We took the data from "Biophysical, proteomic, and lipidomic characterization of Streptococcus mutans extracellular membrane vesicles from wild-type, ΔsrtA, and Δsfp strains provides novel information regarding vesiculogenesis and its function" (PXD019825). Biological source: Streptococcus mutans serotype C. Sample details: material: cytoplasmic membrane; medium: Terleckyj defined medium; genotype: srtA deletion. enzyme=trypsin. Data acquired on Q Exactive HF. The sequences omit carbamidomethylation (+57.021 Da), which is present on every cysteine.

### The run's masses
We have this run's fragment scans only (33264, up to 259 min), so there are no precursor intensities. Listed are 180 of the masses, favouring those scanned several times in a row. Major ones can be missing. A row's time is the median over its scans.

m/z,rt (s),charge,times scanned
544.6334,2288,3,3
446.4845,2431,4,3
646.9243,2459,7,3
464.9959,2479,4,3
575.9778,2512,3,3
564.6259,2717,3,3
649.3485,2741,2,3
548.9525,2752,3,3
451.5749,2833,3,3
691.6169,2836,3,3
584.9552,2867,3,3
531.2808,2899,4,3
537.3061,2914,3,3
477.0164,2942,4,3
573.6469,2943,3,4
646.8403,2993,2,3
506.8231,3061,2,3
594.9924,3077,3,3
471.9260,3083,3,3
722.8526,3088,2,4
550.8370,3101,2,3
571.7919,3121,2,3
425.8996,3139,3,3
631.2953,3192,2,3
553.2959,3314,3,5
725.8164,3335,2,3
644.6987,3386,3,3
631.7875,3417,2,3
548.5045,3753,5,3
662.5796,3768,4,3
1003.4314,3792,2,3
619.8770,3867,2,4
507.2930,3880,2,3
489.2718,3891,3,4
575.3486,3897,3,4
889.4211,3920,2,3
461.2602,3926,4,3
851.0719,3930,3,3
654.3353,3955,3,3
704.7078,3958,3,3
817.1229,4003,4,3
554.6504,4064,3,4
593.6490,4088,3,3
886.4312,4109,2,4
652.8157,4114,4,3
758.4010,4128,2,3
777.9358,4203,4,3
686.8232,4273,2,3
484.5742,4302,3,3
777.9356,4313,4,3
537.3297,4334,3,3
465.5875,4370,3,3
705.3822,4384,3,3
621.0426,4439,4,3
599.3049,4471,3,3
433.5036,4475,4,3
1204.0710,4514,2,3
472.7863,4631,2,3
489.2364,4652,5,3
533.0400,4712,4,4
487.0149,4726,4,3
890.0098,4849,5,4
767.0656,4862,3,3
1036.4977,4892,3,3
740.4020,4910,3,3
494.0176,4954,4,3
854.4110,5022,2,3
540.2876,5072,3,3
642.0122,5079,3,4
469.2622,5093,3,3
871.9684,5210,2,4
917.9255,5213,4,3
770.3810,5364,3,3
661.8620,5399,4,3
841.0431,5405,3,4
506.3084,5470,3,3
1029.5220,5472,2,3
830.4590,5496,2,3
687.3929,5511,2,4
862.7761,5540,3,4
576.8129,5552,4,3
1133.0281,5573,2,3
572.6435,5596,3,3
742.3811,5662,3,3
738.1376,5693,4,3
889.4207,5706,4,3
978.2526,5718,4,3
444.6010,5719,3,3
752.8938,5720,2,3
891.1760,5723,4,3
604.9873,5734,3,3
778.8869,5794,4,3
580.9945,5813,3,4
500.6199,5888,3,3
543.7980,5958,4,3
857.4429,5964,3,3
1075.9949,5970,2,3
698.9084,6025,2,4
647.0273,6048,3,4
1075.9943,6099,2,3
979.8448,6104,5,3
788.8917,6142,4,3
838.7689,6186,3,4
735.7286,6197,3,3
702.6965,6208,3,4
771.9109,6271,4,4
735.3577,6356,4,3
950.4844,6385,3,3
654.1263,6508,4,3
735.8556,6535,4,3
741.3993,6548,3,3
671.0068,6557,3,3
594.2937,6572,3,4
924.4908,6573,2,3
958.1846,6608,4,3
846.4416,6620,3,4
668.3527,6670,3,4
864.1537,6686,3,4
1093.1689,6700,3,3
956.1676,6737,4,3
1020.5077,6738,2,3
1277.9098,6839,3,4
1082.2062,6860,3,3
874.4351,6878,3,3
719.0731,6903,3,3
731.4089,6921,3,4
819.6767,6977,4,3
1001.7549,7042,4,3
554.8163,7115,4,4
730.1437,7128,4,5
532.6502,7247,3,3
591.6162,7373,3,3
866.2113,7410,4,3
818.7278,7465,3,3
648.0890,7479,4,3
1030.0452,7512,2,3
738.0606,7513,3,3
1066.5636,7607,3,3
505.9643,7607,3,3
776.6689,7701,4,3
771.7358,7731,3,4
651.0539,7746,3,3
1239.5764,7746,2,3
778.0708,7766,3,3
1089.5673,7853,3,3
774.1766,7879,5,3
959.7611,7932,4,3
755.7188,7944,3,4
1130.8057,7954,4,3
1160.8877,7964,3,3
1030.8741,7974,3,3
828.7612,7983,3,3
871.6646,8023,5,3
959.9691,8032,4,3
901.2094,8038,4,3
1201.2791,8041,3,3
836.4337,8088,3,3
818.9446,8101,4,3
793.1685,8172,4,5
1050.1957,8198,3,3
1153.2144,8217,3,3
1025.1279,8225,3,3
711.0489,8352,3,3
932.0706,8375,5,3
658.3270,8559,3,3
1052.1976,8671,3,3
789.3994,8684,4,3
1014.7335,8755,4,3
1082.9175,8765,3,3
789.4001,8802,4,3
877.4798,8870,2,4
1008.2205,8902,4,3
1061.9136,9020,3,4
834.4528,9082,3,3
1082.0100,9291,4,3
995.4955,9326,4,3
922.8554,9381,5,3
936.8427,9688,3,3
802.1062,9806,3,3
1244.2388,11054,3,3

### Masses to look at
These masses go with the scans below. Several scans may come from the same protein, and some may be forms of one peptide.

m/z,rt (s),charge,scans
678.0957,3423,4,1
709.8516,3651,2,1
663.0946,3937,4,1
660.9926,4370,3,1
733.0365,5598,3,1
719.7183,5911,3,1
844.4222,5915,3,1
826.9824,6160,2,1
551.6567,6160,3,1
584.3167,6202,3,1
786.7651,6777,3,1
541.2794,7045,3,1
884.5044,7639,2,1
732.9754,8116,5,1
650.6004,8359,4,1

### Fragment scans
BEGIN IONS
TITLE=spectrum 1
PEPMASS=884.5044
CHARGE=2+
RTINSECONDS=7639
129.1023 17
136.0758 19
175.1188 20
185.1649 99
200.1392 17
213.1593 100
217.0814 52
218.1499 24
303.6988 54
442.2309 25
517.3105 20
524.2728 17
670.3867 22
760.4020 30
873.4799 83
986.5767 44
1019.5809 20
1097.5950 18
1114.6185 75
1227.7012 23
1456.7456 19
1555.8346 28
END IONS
Top hit: IVVDNLQILQDWLAK
Estimated confidence: near certain
Next best: -
Protein: Aminotransferase (IGS65_004045, A0AAX1K4P7)
Peaks accounted for: 218.1499 y2 +AK; 517.3105 y4 +WL; 760.4020 y6 +QD; 873.4799 y7 +L; 986.5767 y8 +I; 1114.6185 y9 +Q; 1227.7012 y10 +L; 1555.8346 y13 +VDN; 213.1593 b2 +IV; 129.1023 y1-H2O; 200.1392 y2-H2O; 1097.5950 y9-NH3; 524.2728 b5-NH3; 185.1649 a2; 442.2309 VDNL internal

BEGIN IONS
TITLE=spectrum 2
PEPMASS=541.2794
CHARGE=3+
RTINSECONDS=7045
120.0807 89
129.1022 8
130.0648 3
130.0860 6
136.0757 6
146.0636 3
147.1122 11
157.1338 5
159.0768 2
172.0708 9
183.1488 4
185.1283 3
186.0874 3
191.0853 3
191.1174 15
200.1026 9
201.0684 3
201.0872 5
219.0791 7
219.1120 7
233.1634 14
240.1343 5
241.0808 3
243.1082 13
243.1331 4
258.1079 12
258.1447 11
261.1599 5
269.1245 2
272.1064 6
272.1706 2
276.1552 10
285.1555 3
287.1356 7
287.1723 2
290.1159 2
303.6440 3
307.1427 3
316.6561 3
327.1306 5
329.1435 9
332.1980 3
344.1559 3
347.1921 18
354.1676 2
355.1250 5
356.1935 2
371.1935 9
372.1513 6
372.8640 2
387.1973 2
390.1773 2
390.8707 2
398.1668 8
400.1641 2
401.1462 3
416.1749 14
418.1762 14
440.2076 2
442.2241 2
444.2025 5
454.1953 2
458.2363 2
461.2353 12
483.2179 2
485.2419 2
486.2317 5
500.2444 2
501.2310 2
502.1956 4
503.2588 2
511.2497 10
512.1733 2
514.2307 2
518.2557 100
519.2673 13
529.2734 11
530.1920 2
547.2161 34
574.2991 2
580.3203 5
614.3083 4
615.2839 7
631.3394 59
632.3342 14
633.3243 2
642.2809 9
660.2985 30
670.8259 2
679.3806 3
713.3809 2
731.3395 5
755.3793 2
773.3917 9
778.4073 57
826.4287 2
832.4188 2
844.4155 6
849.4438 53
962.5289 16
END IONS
Top hit: MSAQEIIAFIGNAEK
Estimated confidence: near certain
Next best: -
Protein: 2,3,4,5-tetrahydropyridine-2,6-dicarboxylate N-acetyltransferase (dapH, Q8DVY7)
Peaks accounted for: 147.1122 y1 +K; 276.1552 y2 +E; 347.1921 y3 +A; 461.2353 y4 +N; 518.2557 y5 +G; 631.3394 y6 +I; 778.4073 y7 +F; 849.4438 y8 +A; 962.5289 y9 +I; 219.0791 b2 +MS; 290.1159 b3 +A; 418.1762 b4 +Q; 547.2161 b5 +E; 660.2985 b6 +I; 773.3917 b7 +I; 844.4155 b8 +A; 129.1022 y1-H2O; 130.0860 y1-NH3; 258.1447 y2-H2O; 500.2444 y5-H2O; 501.2310 y5-NH3; 614.3083 y6-NH3; 832.4188 y8-NH3; 201.0684 b2-H2O; 272.1064 b3-H2O; 400.1641 b4-H2O; 401.1462 b4-NH3; 530.1920 b5-NH3; 755.3793 b7-H2O; 191.0853 a2; 390.1773 a4; 157.1338 IA-CO internal; 159.0768 SA internal; 172.0708 GN internal; 185.1283 IA internal; 186.0874 NA internal; 191.1174 AF-CO internal; 200.1026 AQ internal; 201.0872 AE internal; 219.1120 AF internal; 233.1634 FI-CO internal; 243.1082 GNA internal; 243.1331 EI internal; 258.1079 QE internal; 261.1599 FI internal; 269.1245 SAQ-H2O internal; 285.1555 IGN internal; 287.1356 SAQ internal; 329.1435 AQE internal; 332.1980 IAF internal; 356.1935 IGNA internal; 371.1935 QEI internal; 372.1513 GNAE internal; 416.1749 SAQE internal; 120.0807 Imm-F

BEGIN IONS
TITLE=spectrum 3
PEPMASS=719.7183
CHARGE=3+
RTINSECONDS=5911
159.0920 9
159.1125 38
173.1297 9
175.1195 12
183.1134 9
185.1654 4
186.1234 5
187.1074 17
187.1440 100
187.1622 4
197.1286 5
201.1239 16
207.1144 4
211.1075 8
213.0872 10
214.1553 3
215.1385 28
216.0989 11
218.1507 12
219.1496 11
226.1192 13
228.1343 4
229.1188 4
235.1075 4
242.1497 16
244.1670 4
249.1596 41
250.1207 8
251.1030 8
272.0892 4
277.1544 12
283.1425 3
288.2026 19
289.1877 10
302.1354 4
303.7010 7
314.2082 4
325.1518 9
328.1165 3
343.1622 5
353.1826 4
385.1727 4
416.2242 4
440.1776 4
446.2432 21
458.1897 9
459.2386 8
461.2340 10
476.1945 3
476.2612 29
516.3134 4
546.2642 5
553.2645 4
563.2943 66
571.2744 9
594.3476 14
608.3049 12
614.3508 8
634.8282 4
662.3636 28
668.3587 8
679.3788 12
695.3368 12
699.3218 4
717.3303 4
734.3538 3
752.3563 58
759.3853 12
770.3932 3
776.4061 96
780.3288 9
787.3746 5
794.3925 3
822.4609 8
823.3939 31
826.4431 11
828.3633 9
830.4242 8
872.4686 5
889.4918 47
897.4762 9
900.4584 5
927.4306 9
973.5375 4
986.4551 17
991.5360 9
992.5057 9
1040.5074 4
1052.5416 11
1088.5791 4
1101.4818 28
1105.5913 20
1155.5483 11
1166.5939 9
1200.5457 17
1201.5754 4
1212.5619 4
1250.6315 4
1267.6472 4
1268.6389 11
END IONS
Top hit: YIGKDSILTNYLNVSPFGR
Estimated confidence: near certain
Next best: -
Protein: Membrane carboxypeptidase, penicillin-binding protein 1b (pbp1b, Q8DS45)
Peaks accounted for: 175.1195 y1 +R; 476.2612 y4 +PFG; 563.2943 y5 +S; 662.3636 y6 +V; 776.4061 y7 +N; 889.4918 y8 +L; 1052.5416 y9 +Y; 1166.5939 y10 +N; 1267.6472 y11 +T; 277.1544 b2 +YI; 991.5360 b9; 1105.5913 b10 +N; 1268.6389 b11 +Y; 634.8282 b11^2; 459.2386 y4-NH3; 546.2642 y5-NH3; 759.3853 y7-NH3; 872.4686 y8-NH3; 973.5375 b9-H2O; 1088.5791 b10-NH3; 1250.6315 b11-H2O; 249.1596 a2; 314.2082 SIL internal

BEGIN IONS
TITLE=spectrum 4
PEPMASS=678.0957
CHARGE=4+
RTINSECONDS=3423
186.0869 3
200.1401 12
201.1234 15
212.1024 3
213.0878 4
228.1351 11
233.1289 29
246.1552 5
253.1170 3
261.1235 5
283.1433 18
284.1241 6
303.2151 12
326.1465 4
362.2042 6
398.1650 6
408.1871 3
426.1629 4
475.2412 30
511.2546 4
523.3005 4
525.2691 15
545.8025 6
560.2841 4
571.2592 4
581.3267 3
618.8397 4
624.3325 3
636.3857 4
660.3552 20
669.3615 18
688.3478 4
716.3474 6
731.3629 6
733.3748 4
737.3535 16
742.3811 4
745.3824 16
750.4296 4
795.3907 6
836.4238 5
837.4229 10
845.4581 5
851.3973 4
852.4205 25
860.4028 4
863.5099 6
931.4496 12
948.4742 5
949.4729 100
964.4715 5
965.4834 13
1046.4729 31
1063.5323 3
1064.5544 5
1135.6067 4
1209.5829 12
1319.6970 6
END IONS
Top hit: KSGHIINIGSTAGTYPYPGGNVYGASK
Estimated confidence: near certain
Next best: -
Protein: Oxidoreductase, short-chain dehydrogenase/reductase (SMU_1040c, Q8DUA3)
Peaks accounted for: 362.2042 y4; 525.2691 y5 +Y; 624.3325 y6 +V; 795.3907 y8 +GN; 852.4205 y9 +G; 949.4729 y10 +P; 475.2412 y10^2; 1209.5829 y12 +PY; 737.3535 y14^2 +TY; 523.3005 b5; 636.3857 b6 +I; 750.4296 b7 +N; 863.5099 b8 +I; 618.8397 b13^2; 669.3615 b14^2 +T; 545.8025 b11-H2O^2; 581.3267 b12-H2O^2; 1319.6970 b14-H2O; 660.3552 b14-H2O^2; 742.3811 b15-NH3^2; 200.1401 IN-CO internal; 212.1024 PGG internal; 228.1351 IN internal; 233.1289 YP-CO internal; 261.1235 YP internal; 326.1465 PGGN internal

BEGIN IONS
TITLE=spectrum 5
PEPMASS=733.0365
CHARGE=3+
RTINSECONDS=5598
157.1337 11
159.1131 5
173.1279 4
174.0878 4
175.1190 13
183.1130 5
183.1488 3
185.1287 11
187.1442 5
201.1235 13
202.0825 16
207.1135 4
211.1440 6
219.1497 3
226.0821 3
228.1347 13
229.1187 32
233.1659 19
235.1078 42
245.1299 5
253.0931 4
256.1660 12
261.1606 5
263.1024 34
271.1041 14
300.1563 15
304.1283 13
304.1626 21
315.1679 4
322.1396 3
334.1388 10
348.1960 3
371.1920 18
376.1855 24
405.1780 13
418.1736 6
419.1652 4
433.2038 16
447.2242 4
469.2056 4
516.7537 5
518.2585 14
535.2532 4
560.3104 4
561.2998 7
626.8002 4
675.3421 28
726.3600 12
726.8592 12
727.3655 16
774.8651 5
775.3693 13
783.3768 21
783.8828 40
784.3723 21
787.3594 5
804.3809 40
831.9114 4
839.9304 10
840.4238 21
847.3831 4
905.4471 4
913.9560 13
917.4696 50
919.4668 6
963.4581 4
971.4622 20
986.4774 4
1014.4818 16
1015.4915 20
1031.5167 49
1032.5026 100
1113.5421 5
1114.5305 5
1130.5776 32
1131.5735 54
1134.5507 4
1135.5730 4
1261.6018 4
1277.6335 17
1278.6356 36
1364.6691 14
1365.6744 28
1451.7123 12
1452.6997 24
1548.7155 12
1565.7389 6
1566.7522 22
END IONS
Top hit: AAIDFLNSSFVNLENKEER at M+1
Estimated confidence: very likely
Next best: -
Protein: Glucose-6-phosphate isomerase (pgi, Q9X670)
Peaks accounted for: 175.1190 y1 +R; 304.1626 y2 +E; 433.2038 y3 +E; 561.2998 y4 +K; 675.3421 y5 +N; 804.3809 y6 +E; 917.4696 y7 +L; 1031.5167 y8 +N; 1130.5776 y9 +V; 1277.6335 y10 +F; 1364.6691 y11 +S; 1451.7123 y12 +S; 726.3600 y12^2; 1565.7389 y13 +N; 783.3768 y13^2; 839.9304 y14^2 +L; 256.1660 b3 +AAI; 371.1920 b4 +D; 518.2585 b5 +F; 919.4668 b9; 787.3594 y6-NH3; 1014.4818 y8-NH3; 1113.5421 y9-NH3; 1548.7155 y13-NH3; 774.8651 y13-NH3^2; 727.3655 b7-H2O; 1261.6018 b12-H2O; 300.1563 AID internal; 304.1283 SSF-H2O internal; 315.1679 LNS internal; 322.1396 SSF internal; 376.1855 IDF internal; 447.2242 AIDF internal; 726.8592 y12^2+i; 775.3693 y13-NH3^2+i; 783.8828 y13^2+i; 1015.4915 y8-NH3+i; 1131.5735 y9+i; 1278.6356 y10+i; 1365.6744 y11+i; 1566.7522 y13+i

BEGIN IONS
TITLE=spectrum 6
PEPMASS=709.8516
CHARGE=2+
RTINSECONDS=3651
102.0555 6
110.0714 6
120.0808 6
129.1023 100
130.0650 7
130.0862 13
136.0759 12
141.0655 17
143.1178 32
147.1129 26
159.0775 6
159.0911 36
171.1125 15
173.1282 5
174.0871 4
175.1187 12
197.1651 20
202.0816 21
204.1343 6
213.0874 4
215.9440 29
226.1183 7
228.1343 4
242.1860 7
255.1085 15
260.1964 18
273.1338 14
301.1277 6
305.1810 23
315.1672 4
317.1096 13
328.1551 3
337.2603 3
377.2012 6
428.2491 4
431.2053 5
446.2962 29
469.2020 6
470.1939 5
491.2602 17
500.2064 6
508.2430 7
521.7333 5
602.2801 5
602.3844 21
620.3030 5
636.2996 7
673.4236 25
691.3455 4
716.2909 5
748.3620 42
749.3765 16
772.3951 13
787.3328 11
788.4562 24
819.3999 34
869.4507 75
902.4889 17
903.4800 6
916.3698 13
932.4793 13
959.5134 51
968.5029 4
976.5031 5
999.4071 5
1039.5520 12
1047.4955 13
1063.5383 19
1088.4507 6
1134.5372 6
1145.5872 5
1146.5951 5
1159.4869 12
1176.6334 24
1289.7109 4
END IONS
Top hit: GLNSDLAGAEWTGK
Estimated confidence: near certain
Next best: -
Protein: Membrane carboxypeptidase, penicillin-binding protein 1b (pbp1b, Q8DS45)
Peaks accounted for: 147.1129 y1 +K; 204.1343 y2 +G; 305.1810 y3 +T; 491.2602 y4 +W; 620.3030 y5 +E; 691.3455 y6 +A; 748.3620 y7 +G; 819.3999 y8 +A; 932.4793 y9 +L; 1047.4955 y10 +D; 1134.5372 y11 +S; 171.1125 b2 +GL; 129.1023 y1-H2O; 130.0862 y1-NH3; 469.2020 b5-H2O; 470.1939 b5-NH3; 143.1178 a2; 315.1672 LNS internal; 317.1096 NSD internal; 102.0555 Imm-E; 159.0911 Imm-W

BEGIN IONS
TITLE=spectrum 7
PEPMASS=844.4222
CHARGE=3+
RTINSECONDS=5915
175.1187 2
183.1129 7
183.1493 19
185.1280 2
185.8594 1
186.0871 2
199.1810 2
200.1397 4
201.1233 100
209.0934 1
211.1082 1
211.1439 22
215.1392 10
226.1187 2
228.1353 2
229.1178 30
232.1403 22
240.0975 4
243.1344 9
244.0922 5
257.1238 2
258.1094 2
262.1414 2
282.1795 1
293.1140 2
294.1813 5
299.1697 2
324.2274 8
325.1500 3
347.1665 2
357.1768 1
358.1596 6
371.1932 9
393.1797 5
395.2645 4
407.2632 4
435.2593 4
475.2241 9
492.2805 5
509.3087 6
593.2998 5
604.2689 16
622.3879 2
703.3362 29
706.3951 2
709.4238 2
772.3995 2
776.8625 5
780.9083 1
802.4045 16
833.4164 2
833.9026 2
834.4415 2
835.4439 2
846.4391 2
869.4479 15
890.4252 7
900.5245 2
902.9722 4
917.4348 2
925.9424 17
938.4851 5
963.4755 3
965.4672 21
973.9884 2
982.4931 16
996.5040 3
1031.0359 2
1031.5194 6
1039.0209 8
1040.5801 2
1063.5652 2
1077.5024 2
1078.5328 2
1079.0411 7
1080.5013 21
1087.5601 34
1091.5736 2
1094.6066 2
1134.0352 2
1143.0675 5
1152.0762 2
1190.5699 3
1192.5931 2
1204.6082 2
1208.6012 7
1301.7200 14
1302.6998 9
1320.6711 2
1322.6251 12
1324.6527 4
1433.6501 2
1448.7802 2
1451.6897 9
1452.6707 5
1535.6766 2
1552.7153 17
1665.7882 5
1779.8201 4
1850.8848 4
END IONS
Top hit: DIEPLLANLTENKDYVVEQDGR
Estimated confidence: near certain
Next best: -
Protein: 2,3,4,5-tetrahydropyridine-2,6-dicarboxylate N-acetyltransferase (dapH, Q8DVY7)
Peaks accounted for: 175.1187 y1 +R; 232.1403 y2 +G; 347.1665 y3 +D; 475.2241 y4 +Q; 604.2689 y5 +E; 703.3362 y6 +V; 802.4045 y7 +V; 965.4672 y8 +Y; 1080.5013 y9 +D; 1208.6012 y10 +K; 1322.6251 y11 +N; 1451.6897 y12 +E; 1552.7153 y13 +T; 776.8625 y13^2; 1665.7882 y14 +L; 833.4164 y14^2; 1779.8201 y15 +N; 890.4252 y15^2; 1850.8848 y16 +A; 925.9424 y16^2; 982.4931 y17^2 +L; 1039.0209 y18^2 +L; 1087.5601 y19^2 +P; 1152.0762 y20^2 +E; 229.1178 b2 +DI; 358.1596 b3 +E; 1190.5699 y10-H2O; 1433.6501 y12-H2O; 1535.6766 y13-NH3; 917.4348 y16-NH3^2; 973.9884 y17-NH3^2; 1079.0411 y19-NH3^2; 1143.0675 y20-H2O^2; 211.1082 b2-H2O; 1063.5652 b10-NH3; 1192.5931 b11-NH3; 201.1233 a2; 183.1493 PL-CO internal; 185.1280 LA internal; 186.0871 AN internal; 200.1397 NL-CO internal; 211.1439 PL internal; 215.1392 LT internal; 228.1353 NL internal; 240.0975 EQ-H2O internal; 243.1344 IE internal; 244.0922 EN internal; 258.1094 EQ internal; 299.1697 LAN internal; 324.2274 PLL internal; 357.1768 VEQ internal; 395.2645 PLLA internal; 509.3087 PLLAN internal; 622.3879 PLLANL internal

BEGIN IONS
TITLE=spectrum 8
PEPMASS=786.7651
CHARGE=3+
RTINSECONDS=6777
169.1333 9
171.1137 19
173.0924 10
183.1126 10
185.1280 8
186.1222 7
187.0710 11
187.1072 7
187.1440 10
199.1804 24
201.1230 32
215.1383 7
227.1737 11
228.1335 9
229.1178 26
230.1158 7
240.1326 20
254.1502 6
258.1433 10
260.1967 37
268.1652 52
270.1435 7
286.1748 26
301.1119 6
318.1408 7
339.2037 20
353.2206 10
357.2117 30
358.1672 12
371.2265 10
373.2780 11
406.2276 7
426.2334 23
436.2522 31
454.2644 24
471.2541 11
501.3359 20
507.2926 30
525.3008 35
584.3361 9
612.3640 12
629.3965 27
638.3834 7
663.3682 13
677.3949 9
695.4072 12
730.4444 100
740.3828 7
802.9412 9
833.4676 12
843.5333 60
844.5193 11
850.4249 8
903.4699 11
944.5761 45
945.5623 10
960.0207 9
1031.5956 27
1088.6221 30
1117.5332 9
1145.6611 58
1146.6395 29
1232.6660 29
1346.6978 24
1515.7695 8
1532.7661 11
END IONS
Top hit: ATLASVLGLGENSGGSTLTQQLLK
Estimated confidence: near certain
Next best: -
Protein: Membrane carboxypeptidase, penicillin-binding protein 1b (pbp1b, Q8DS45)
Peaks accounted for: 260.1967 y2 +LK; 373.2780 y3 +L; 187.1440 y3^2; 501.3359 y4 +Q; 629.3965 y5 +Q; 730.4444 y6 +T; 843.5333 y7 +L; 944.5761 y8 +T; 1031.5956 y9 +S; 1088.6221 y10 +G; 1145.6611 y11 +G; 1232.6660 y12 +S; 1532.7661 y15 +GEN; 173.0924 b2 +AT; 286.1748 b3 +L; 357.2117 b4 +A; 1515.7695 b17; 612.3640 y5-NH3; 268.1652 b3-H2O; 339.2037 b4-H2O; 426.2334 b5-H2O; 525.3008 b6-H2O; 638.3834 b7-H2O; 695.4072 b8-H2O; 171.1137 LG internal; 185.1280 LA internal; 187.0710 GE internal; 187.1072 SV internal; 199.1804 LL-CO internal; 215.1383 TL internal; 227.1737 LL internal; 228.1335 GLG internal; 240.1326 ASV-H2O internal; 258.1433 ASV internal; 301.1119 GEN internal; 371.2265 LASV internal; 471.2541 LTQQ internal

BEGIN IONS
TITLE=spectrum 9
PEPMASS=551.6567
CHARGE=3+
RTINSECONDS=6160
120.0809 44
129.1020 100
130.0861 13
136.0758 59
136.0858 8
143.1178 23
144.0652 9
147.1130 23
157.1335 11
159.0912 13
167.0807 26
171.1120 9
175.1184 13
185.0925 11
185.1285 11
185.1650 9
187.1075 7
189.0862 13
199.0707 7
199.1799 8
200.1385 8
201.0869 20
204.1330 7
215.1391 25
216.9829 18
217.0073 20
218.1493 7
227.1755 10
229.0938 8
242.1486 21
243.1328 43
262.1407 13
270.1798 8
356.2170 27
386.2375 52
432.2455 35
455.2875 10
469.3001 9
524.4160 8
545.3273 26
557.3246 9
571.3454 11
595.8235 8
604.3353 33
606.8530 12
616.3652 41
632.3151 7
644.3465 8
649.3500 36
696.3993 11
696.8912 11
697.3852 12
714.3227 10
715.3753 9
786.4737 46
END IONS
Top hit: IELLVNNAGLALGLDK
Estimated confidence: near certain
Next best: -
Protein: Oxidoreductase, short-chain dehydrogenase/reductase (SMU_1040c, Q8DUA3)
Peaks accounted for: 147.1130 y1 +K; 262.1407 y2 +D; 432.2455 y4 +GL; 545.3273 y5 +L; 616.3652 y6 +A; 786.4737 y8 +GL; 243.1328 b2 +IE; 356.2170 b3 +L; 469.3001 b4 +L; 129.1020 y1-H2O; 130.0861 y1-NH3; 215.1391 a2; 242.1486 AGL internal; 455.2875 ELLV internal

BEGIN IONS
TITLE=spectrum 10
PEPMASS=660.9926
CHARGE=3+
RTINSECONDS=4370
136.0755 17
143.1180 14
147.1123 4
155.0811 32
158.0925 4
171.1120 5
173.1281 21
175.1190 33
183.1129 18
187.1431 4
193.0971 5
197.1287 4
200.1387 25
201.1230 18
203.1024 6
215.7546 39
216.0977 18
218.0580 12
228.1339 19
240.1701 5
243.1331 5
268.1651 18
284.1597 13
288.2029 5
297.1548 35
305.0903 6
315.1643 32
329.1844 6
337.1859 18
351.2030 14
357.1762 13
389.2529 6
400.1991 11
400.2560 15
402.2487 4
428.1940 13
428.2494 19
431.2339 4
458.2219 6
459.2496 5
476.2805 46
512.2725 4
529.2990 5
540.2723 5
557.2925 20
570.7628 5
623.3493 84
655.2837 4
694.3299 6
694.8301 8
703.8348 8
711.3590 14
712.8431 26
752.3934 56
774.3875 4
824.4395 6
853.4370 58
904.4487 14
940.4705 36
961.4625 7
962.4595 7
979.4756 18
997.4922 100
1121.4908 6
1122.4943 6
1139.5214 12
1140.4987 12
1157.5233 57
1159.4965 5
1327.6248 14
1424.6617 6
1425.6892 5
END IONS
Top hit: VTNIEPGLCGSTEFSTIR
Estimated confidence: near certain
Next best: -
Protein: Oxidoreductase, short-chain dehydrogenase/reductase (SMU_1040c, Q8DUA3)
Peaks accounted for: 175.1190 y1 +R; 288.2029 y2 +I; 389.2529 y3 +T; 476.2805 y4 +S; 623.3493 y5 +F; 752.3934 y6 +E; 853.4370 y7 +T; 940.4705 y8 +S; 997.4922 y9 +G; 1157.5233 y10 +C; 1327.6248 y12 +GL; 1424.6617 y13 +P; 712.8431 y13^2; 201.1230 b2 +VT; 315.1643 b3 +N; 428.2494 b4 +I; 557.2925 b5 +E; 711.3590 b7 +PG; 824.4395 b8 +L; 158.0925 y1-NH3; 459.2496 y4-NH3; 979.4756 y9-H2O; 1139.5214 y10-H2O; 1140.4987 y10-NH3; 703.8348 y13-H2O^2; 183.1129 b2-H2O; 297.1548 b3-H2O; 540.2723 b5-NH3; 694.3299 b7-NH3; 173.1281 a2; 400.2560 a4; 529.2990 a5; 143.1180 GL-CO internal; 155.0811 PG internal; 171.1120 GL internal; 200.1387 NI-CO internal; 216.0977 TN internal; 218.0580 CG internal; 228.1339 NI internal; 243.1331 IE internal; 268.1651 PGL internal; 305.0903 CGS internal; 357.1762 NIE internal; 428.1940 PGLC internal; 458.2219 TNIE internal

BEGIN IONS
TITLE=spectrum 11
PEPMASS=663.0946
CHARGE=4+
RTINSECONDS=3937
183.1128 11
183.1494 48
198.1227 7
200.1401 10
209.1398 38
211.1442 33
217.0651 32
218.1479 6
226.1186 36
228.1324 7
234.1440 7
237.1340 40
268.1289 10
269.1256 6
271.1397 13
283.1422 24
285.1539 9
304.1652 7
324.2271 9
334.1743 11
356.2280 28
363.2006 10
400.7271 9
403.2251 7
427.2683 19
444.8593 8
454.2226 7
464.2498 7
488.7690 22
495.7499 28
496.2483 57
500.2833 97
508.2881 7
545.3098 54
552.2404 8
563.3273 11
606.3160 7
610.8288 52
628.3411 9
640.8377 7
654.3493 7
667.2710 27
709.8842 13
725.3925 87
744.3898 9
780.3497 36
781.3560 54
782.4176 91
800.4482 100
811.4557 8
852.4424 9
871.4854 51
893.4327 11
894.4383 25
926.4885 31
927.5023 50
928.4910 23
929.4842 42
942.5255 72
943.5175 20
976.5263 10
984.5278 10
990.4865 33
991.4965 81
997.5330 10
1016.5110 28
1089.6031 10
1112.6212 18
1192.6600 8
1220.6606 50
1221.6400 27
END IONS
Top hit: HVNINRIEIMPTSQSFGPQPVER
Estimated confidence: near certain
Next best: -
Protein: Oxidoreductase, short-chain dehydrogenase/reductase (SMU_1040c, Q8DUA3)
Peaks accounted for: 304.1652 y2 +ER; 403.2251 y3 +V; 500.2833 y4 +P; 628.3411 y5 +Q; 725.3925 y6 +P; 363.2006 y6^2; 782.4176 y7 +G; 929.4842 y8 +F; 1016.5110 y9 +S; 237.1340 b2 +HV; 976.5263 b8; 488.7690 b8^2; 1089.6031 b9 +I; 545.3098 b9^2; 1220.6606 b10 +M; 610.8288 b10^2; 709.8842 b12^2 +PT; 893.4327 y16-NH3^2; 744.3898 b13-H2O^2; 852.4424 b15-NH3^2; 209.1398 a2; 1192.6600 a10; 283.1422 GPQ internal
Apparently also in the isolation window: LGYPLLDEM[Oxidation]TR [z=2] - 334.1743 b3; 552.2404 y4; 667.2710 y5; 780.3497 y6; 990.4865 y8

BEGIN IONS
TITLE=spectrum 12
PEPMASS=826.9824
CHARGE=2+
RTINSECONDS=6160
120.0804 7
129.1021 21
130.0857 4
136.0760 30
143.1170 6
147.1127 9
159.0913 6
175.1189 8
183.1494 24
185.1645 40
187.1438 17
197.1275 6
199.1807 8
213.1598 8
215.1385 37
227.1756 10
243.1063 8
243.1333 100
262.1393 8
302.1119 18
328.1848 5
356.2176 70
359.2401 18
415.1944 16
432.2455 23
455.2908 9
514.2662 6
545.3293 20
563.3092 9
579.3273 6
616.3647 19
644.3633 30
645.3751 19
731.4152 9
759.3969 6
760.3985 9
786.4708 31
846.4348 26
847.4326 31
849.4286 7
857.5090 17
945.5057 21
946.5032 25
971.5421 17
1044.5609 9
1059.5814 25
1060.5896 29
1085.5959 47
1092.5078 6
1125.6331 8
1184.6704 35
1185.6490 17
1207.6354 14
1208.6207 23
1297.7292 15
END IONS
The same neutral mass as scan 9, in a different charge state and at about the same time. Recurring here: that scan's b2, b3, y1, y2, y4, y5, y6 and y8.
Top hit: IELLVNNAGLALGLDK
Estimated confidence: near certain
Next best: -
Protein: Oxidoreductase, short-chain dehydrogenase/reductase (SMU_1040c, Q8DUA3)
Peaks accounted for: 147.1127 y1 +K; 262.1393 y2 +D; 432.2455 y4 +GL; 545.3293 y5 +L; 616.3647 y6 +A; 786.4708 y8 +GL; 857.5090 y9 +A; 971.5421 y10 +N; 1085.5959 y11 +N; 1184.6704 y12 +V; 243.1333 b2 +IE; 356.2176 b3 +L; 129.1021 y1-H2O; 130.0857 y1-NH3; 215.1385 a2; 185.1645 LV-CO internal; 199.1807 LL-CO internal; 213.1598 LV internal; 227.1756 LL internal; 243.1063 NAG internal

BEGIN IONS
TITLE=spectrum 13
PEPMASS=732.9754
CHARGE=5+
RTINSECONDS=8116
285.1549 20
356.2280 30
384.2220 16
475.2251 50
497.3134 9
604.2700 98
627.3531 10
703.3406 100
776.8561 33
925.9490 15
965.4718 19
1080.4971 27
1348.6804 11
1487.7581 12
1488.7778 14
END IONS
Against scan 7, the neutral mass is about 1129.60 Da heavier. Shared peaks include that scan's y4, y5, y6, y8, y9, y13^2 and y16^2. Moved by the same mass: that scan's b3 to 1487.7581 (b13 here).
Top hit: LGNVLFGDWKDIEPLLANLTENKDYVVEQDGR
Estimated confidence: very likely
Next best: -
Protein: 2,3,4,5-tetrahydropyridine-2,6-dicarboxylate N-acetyltransferase (dapH, Q8DVY7)
Peaks accounted for: 475.2251 y4; 604.2700 y5 +E; 703.3406 y6 +V; 965.4718 y8 +YV; 1080.4971 y9 +D; 776.8561 y13^2; 925.9490 y16^2 +ANL; 285.1549 b3 +LGN; 384.2220 b4 +V; 497.3134 b5 +L; 1487.7581 b13; 1348.6804 b24^2; 627.3531 b6-NH3; 356.2280 a4

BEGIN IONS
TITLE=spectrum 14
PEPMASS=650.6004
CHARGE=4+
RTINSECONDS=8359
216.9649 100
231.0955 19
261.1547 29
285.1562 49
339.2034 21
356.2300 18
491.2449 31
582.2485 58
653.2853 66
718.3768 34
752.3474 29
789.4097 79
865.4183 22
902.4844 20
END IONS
Top hit: LGNVLFGDWKDIEPLLANLTENK
Estimated confidence: very likely
Next best: -
Protein: 2,3,4,5-tetrahydropyridine-2,6-dicarboxylate N-acetyltransferase (dapH, Q8DVY7)
Peaks accounted for: 261.1547 y2 +NK; 491.2449 y4 +TE; 718.3768 y6 +NL; 789.4097 y7 +A; 902.4844 y8 +L; 285.1562 b3 +LGN; 231.0955 TE internal

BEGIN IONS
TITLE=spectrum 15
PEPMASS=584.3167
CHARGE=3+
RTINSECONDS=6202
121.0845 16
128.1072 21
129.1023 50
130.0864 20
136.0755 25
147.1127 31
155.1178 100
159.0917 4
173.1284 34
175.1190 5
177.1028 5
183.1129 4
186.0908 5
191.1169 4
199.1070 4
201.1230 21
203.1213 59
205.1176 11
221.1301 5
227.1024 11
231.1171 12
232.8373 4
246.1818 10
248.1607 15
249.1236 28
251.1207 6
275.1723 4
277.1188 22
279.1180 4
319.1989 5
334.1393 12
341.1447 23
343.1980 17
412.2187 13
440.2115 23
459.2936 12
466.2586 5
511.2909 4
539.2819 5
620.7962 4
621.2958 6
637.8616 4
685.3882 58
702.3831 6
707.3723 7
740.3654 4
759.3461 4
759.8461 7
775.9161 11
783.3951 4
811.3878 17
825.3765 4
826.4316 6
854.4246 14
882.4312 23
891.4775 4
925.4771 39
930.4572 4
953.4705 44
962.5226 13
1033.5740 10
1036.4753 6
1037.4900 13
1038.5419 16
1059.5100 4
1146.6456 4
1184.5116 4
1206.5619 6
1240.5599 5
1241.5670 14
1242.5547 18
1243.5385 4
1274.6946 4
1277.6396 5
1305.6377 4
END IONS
Top hit: no confident match

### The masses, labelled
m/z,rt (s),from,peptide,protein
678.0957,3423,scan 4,KSGHIINIGSTAGTYPYPGGNVYGASK,"Oxidoreductase, short-chain dehydrogenase/reductase (Q8DUA3)"
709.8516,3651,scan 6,GLNSDLAGAEWTGK,pbp1b
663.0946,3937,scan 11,HVNINRIEIMPTSQSFGPQPVER,"Oxidoreductase, short-chain dehydrogenase/reductase (Q8DUA3)"
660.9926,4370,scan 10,VTNIEPGLCGSTEFSTIR,"Oxidoreductase, short-chain dehydrogenase/reductase (Q8DUA3)"
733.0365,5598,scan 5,AAIDFLNSSFVNLENKEER at M+1,pgi
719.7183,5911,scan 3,YIGKDSILTNYLNVSPFGR,pbp1b
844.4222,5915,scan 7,DIEPLLANLTENKDYVVEQDGR,dapH
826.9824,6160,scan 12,IELLVNNAGLALGLDK,"Oxidoreductase, short-chain dehydrogenase/reductase (Q8DUA3)"
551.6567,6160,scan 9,IELLVNNAGLALGLDK,"Oxidoreductase, short-chain dehydrogenase/reductase (Q8DUA3)"
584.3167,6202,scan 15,not assigned,-
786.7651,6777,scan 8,ATLASVLGLGENSGGSTLTQQLLK,pbp1b
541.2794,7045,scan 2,MSAQEIIAFIGNAEK,dapH
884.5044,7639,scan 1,IVVDNLQILQDWLAK,Aminotransferase (A0AAX1K4P7)
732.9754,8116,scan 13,LGNVLFGDWKDIEPLLANLTENKDYVVEQDGR,dapH
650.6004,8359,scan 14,LGNVLFGDWKDIEPLLANLTENK,dapH

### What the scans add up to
- Scans 2, 7, 13 and 14: 4 peptides of 2,3,4,5-tetrahydropyridine-2,6-dicarboxylate N-acetyltransferase (dapH, Q8DVY7). These scans cover residues 6-20 and 43-74 of its 232 residues.
- Scans 3, 6 and 8: 3 peptides of Membrane carboxypeptidase, penicillin-binding protein 1b (pbp1b, Q8DS45). These scans cover residues 158-181, 207-225 and 633-646 of its 784 residues.
- Scans 4, 9, 10, 11 and 12: 4 peptides of Oxidoreductase, short-chain dehydrogenase/reductase (SMU_1040c, Q8DUA3). These scans cover residues 77-92, 127-153, 174-191 and 227-249 of its 251 residues.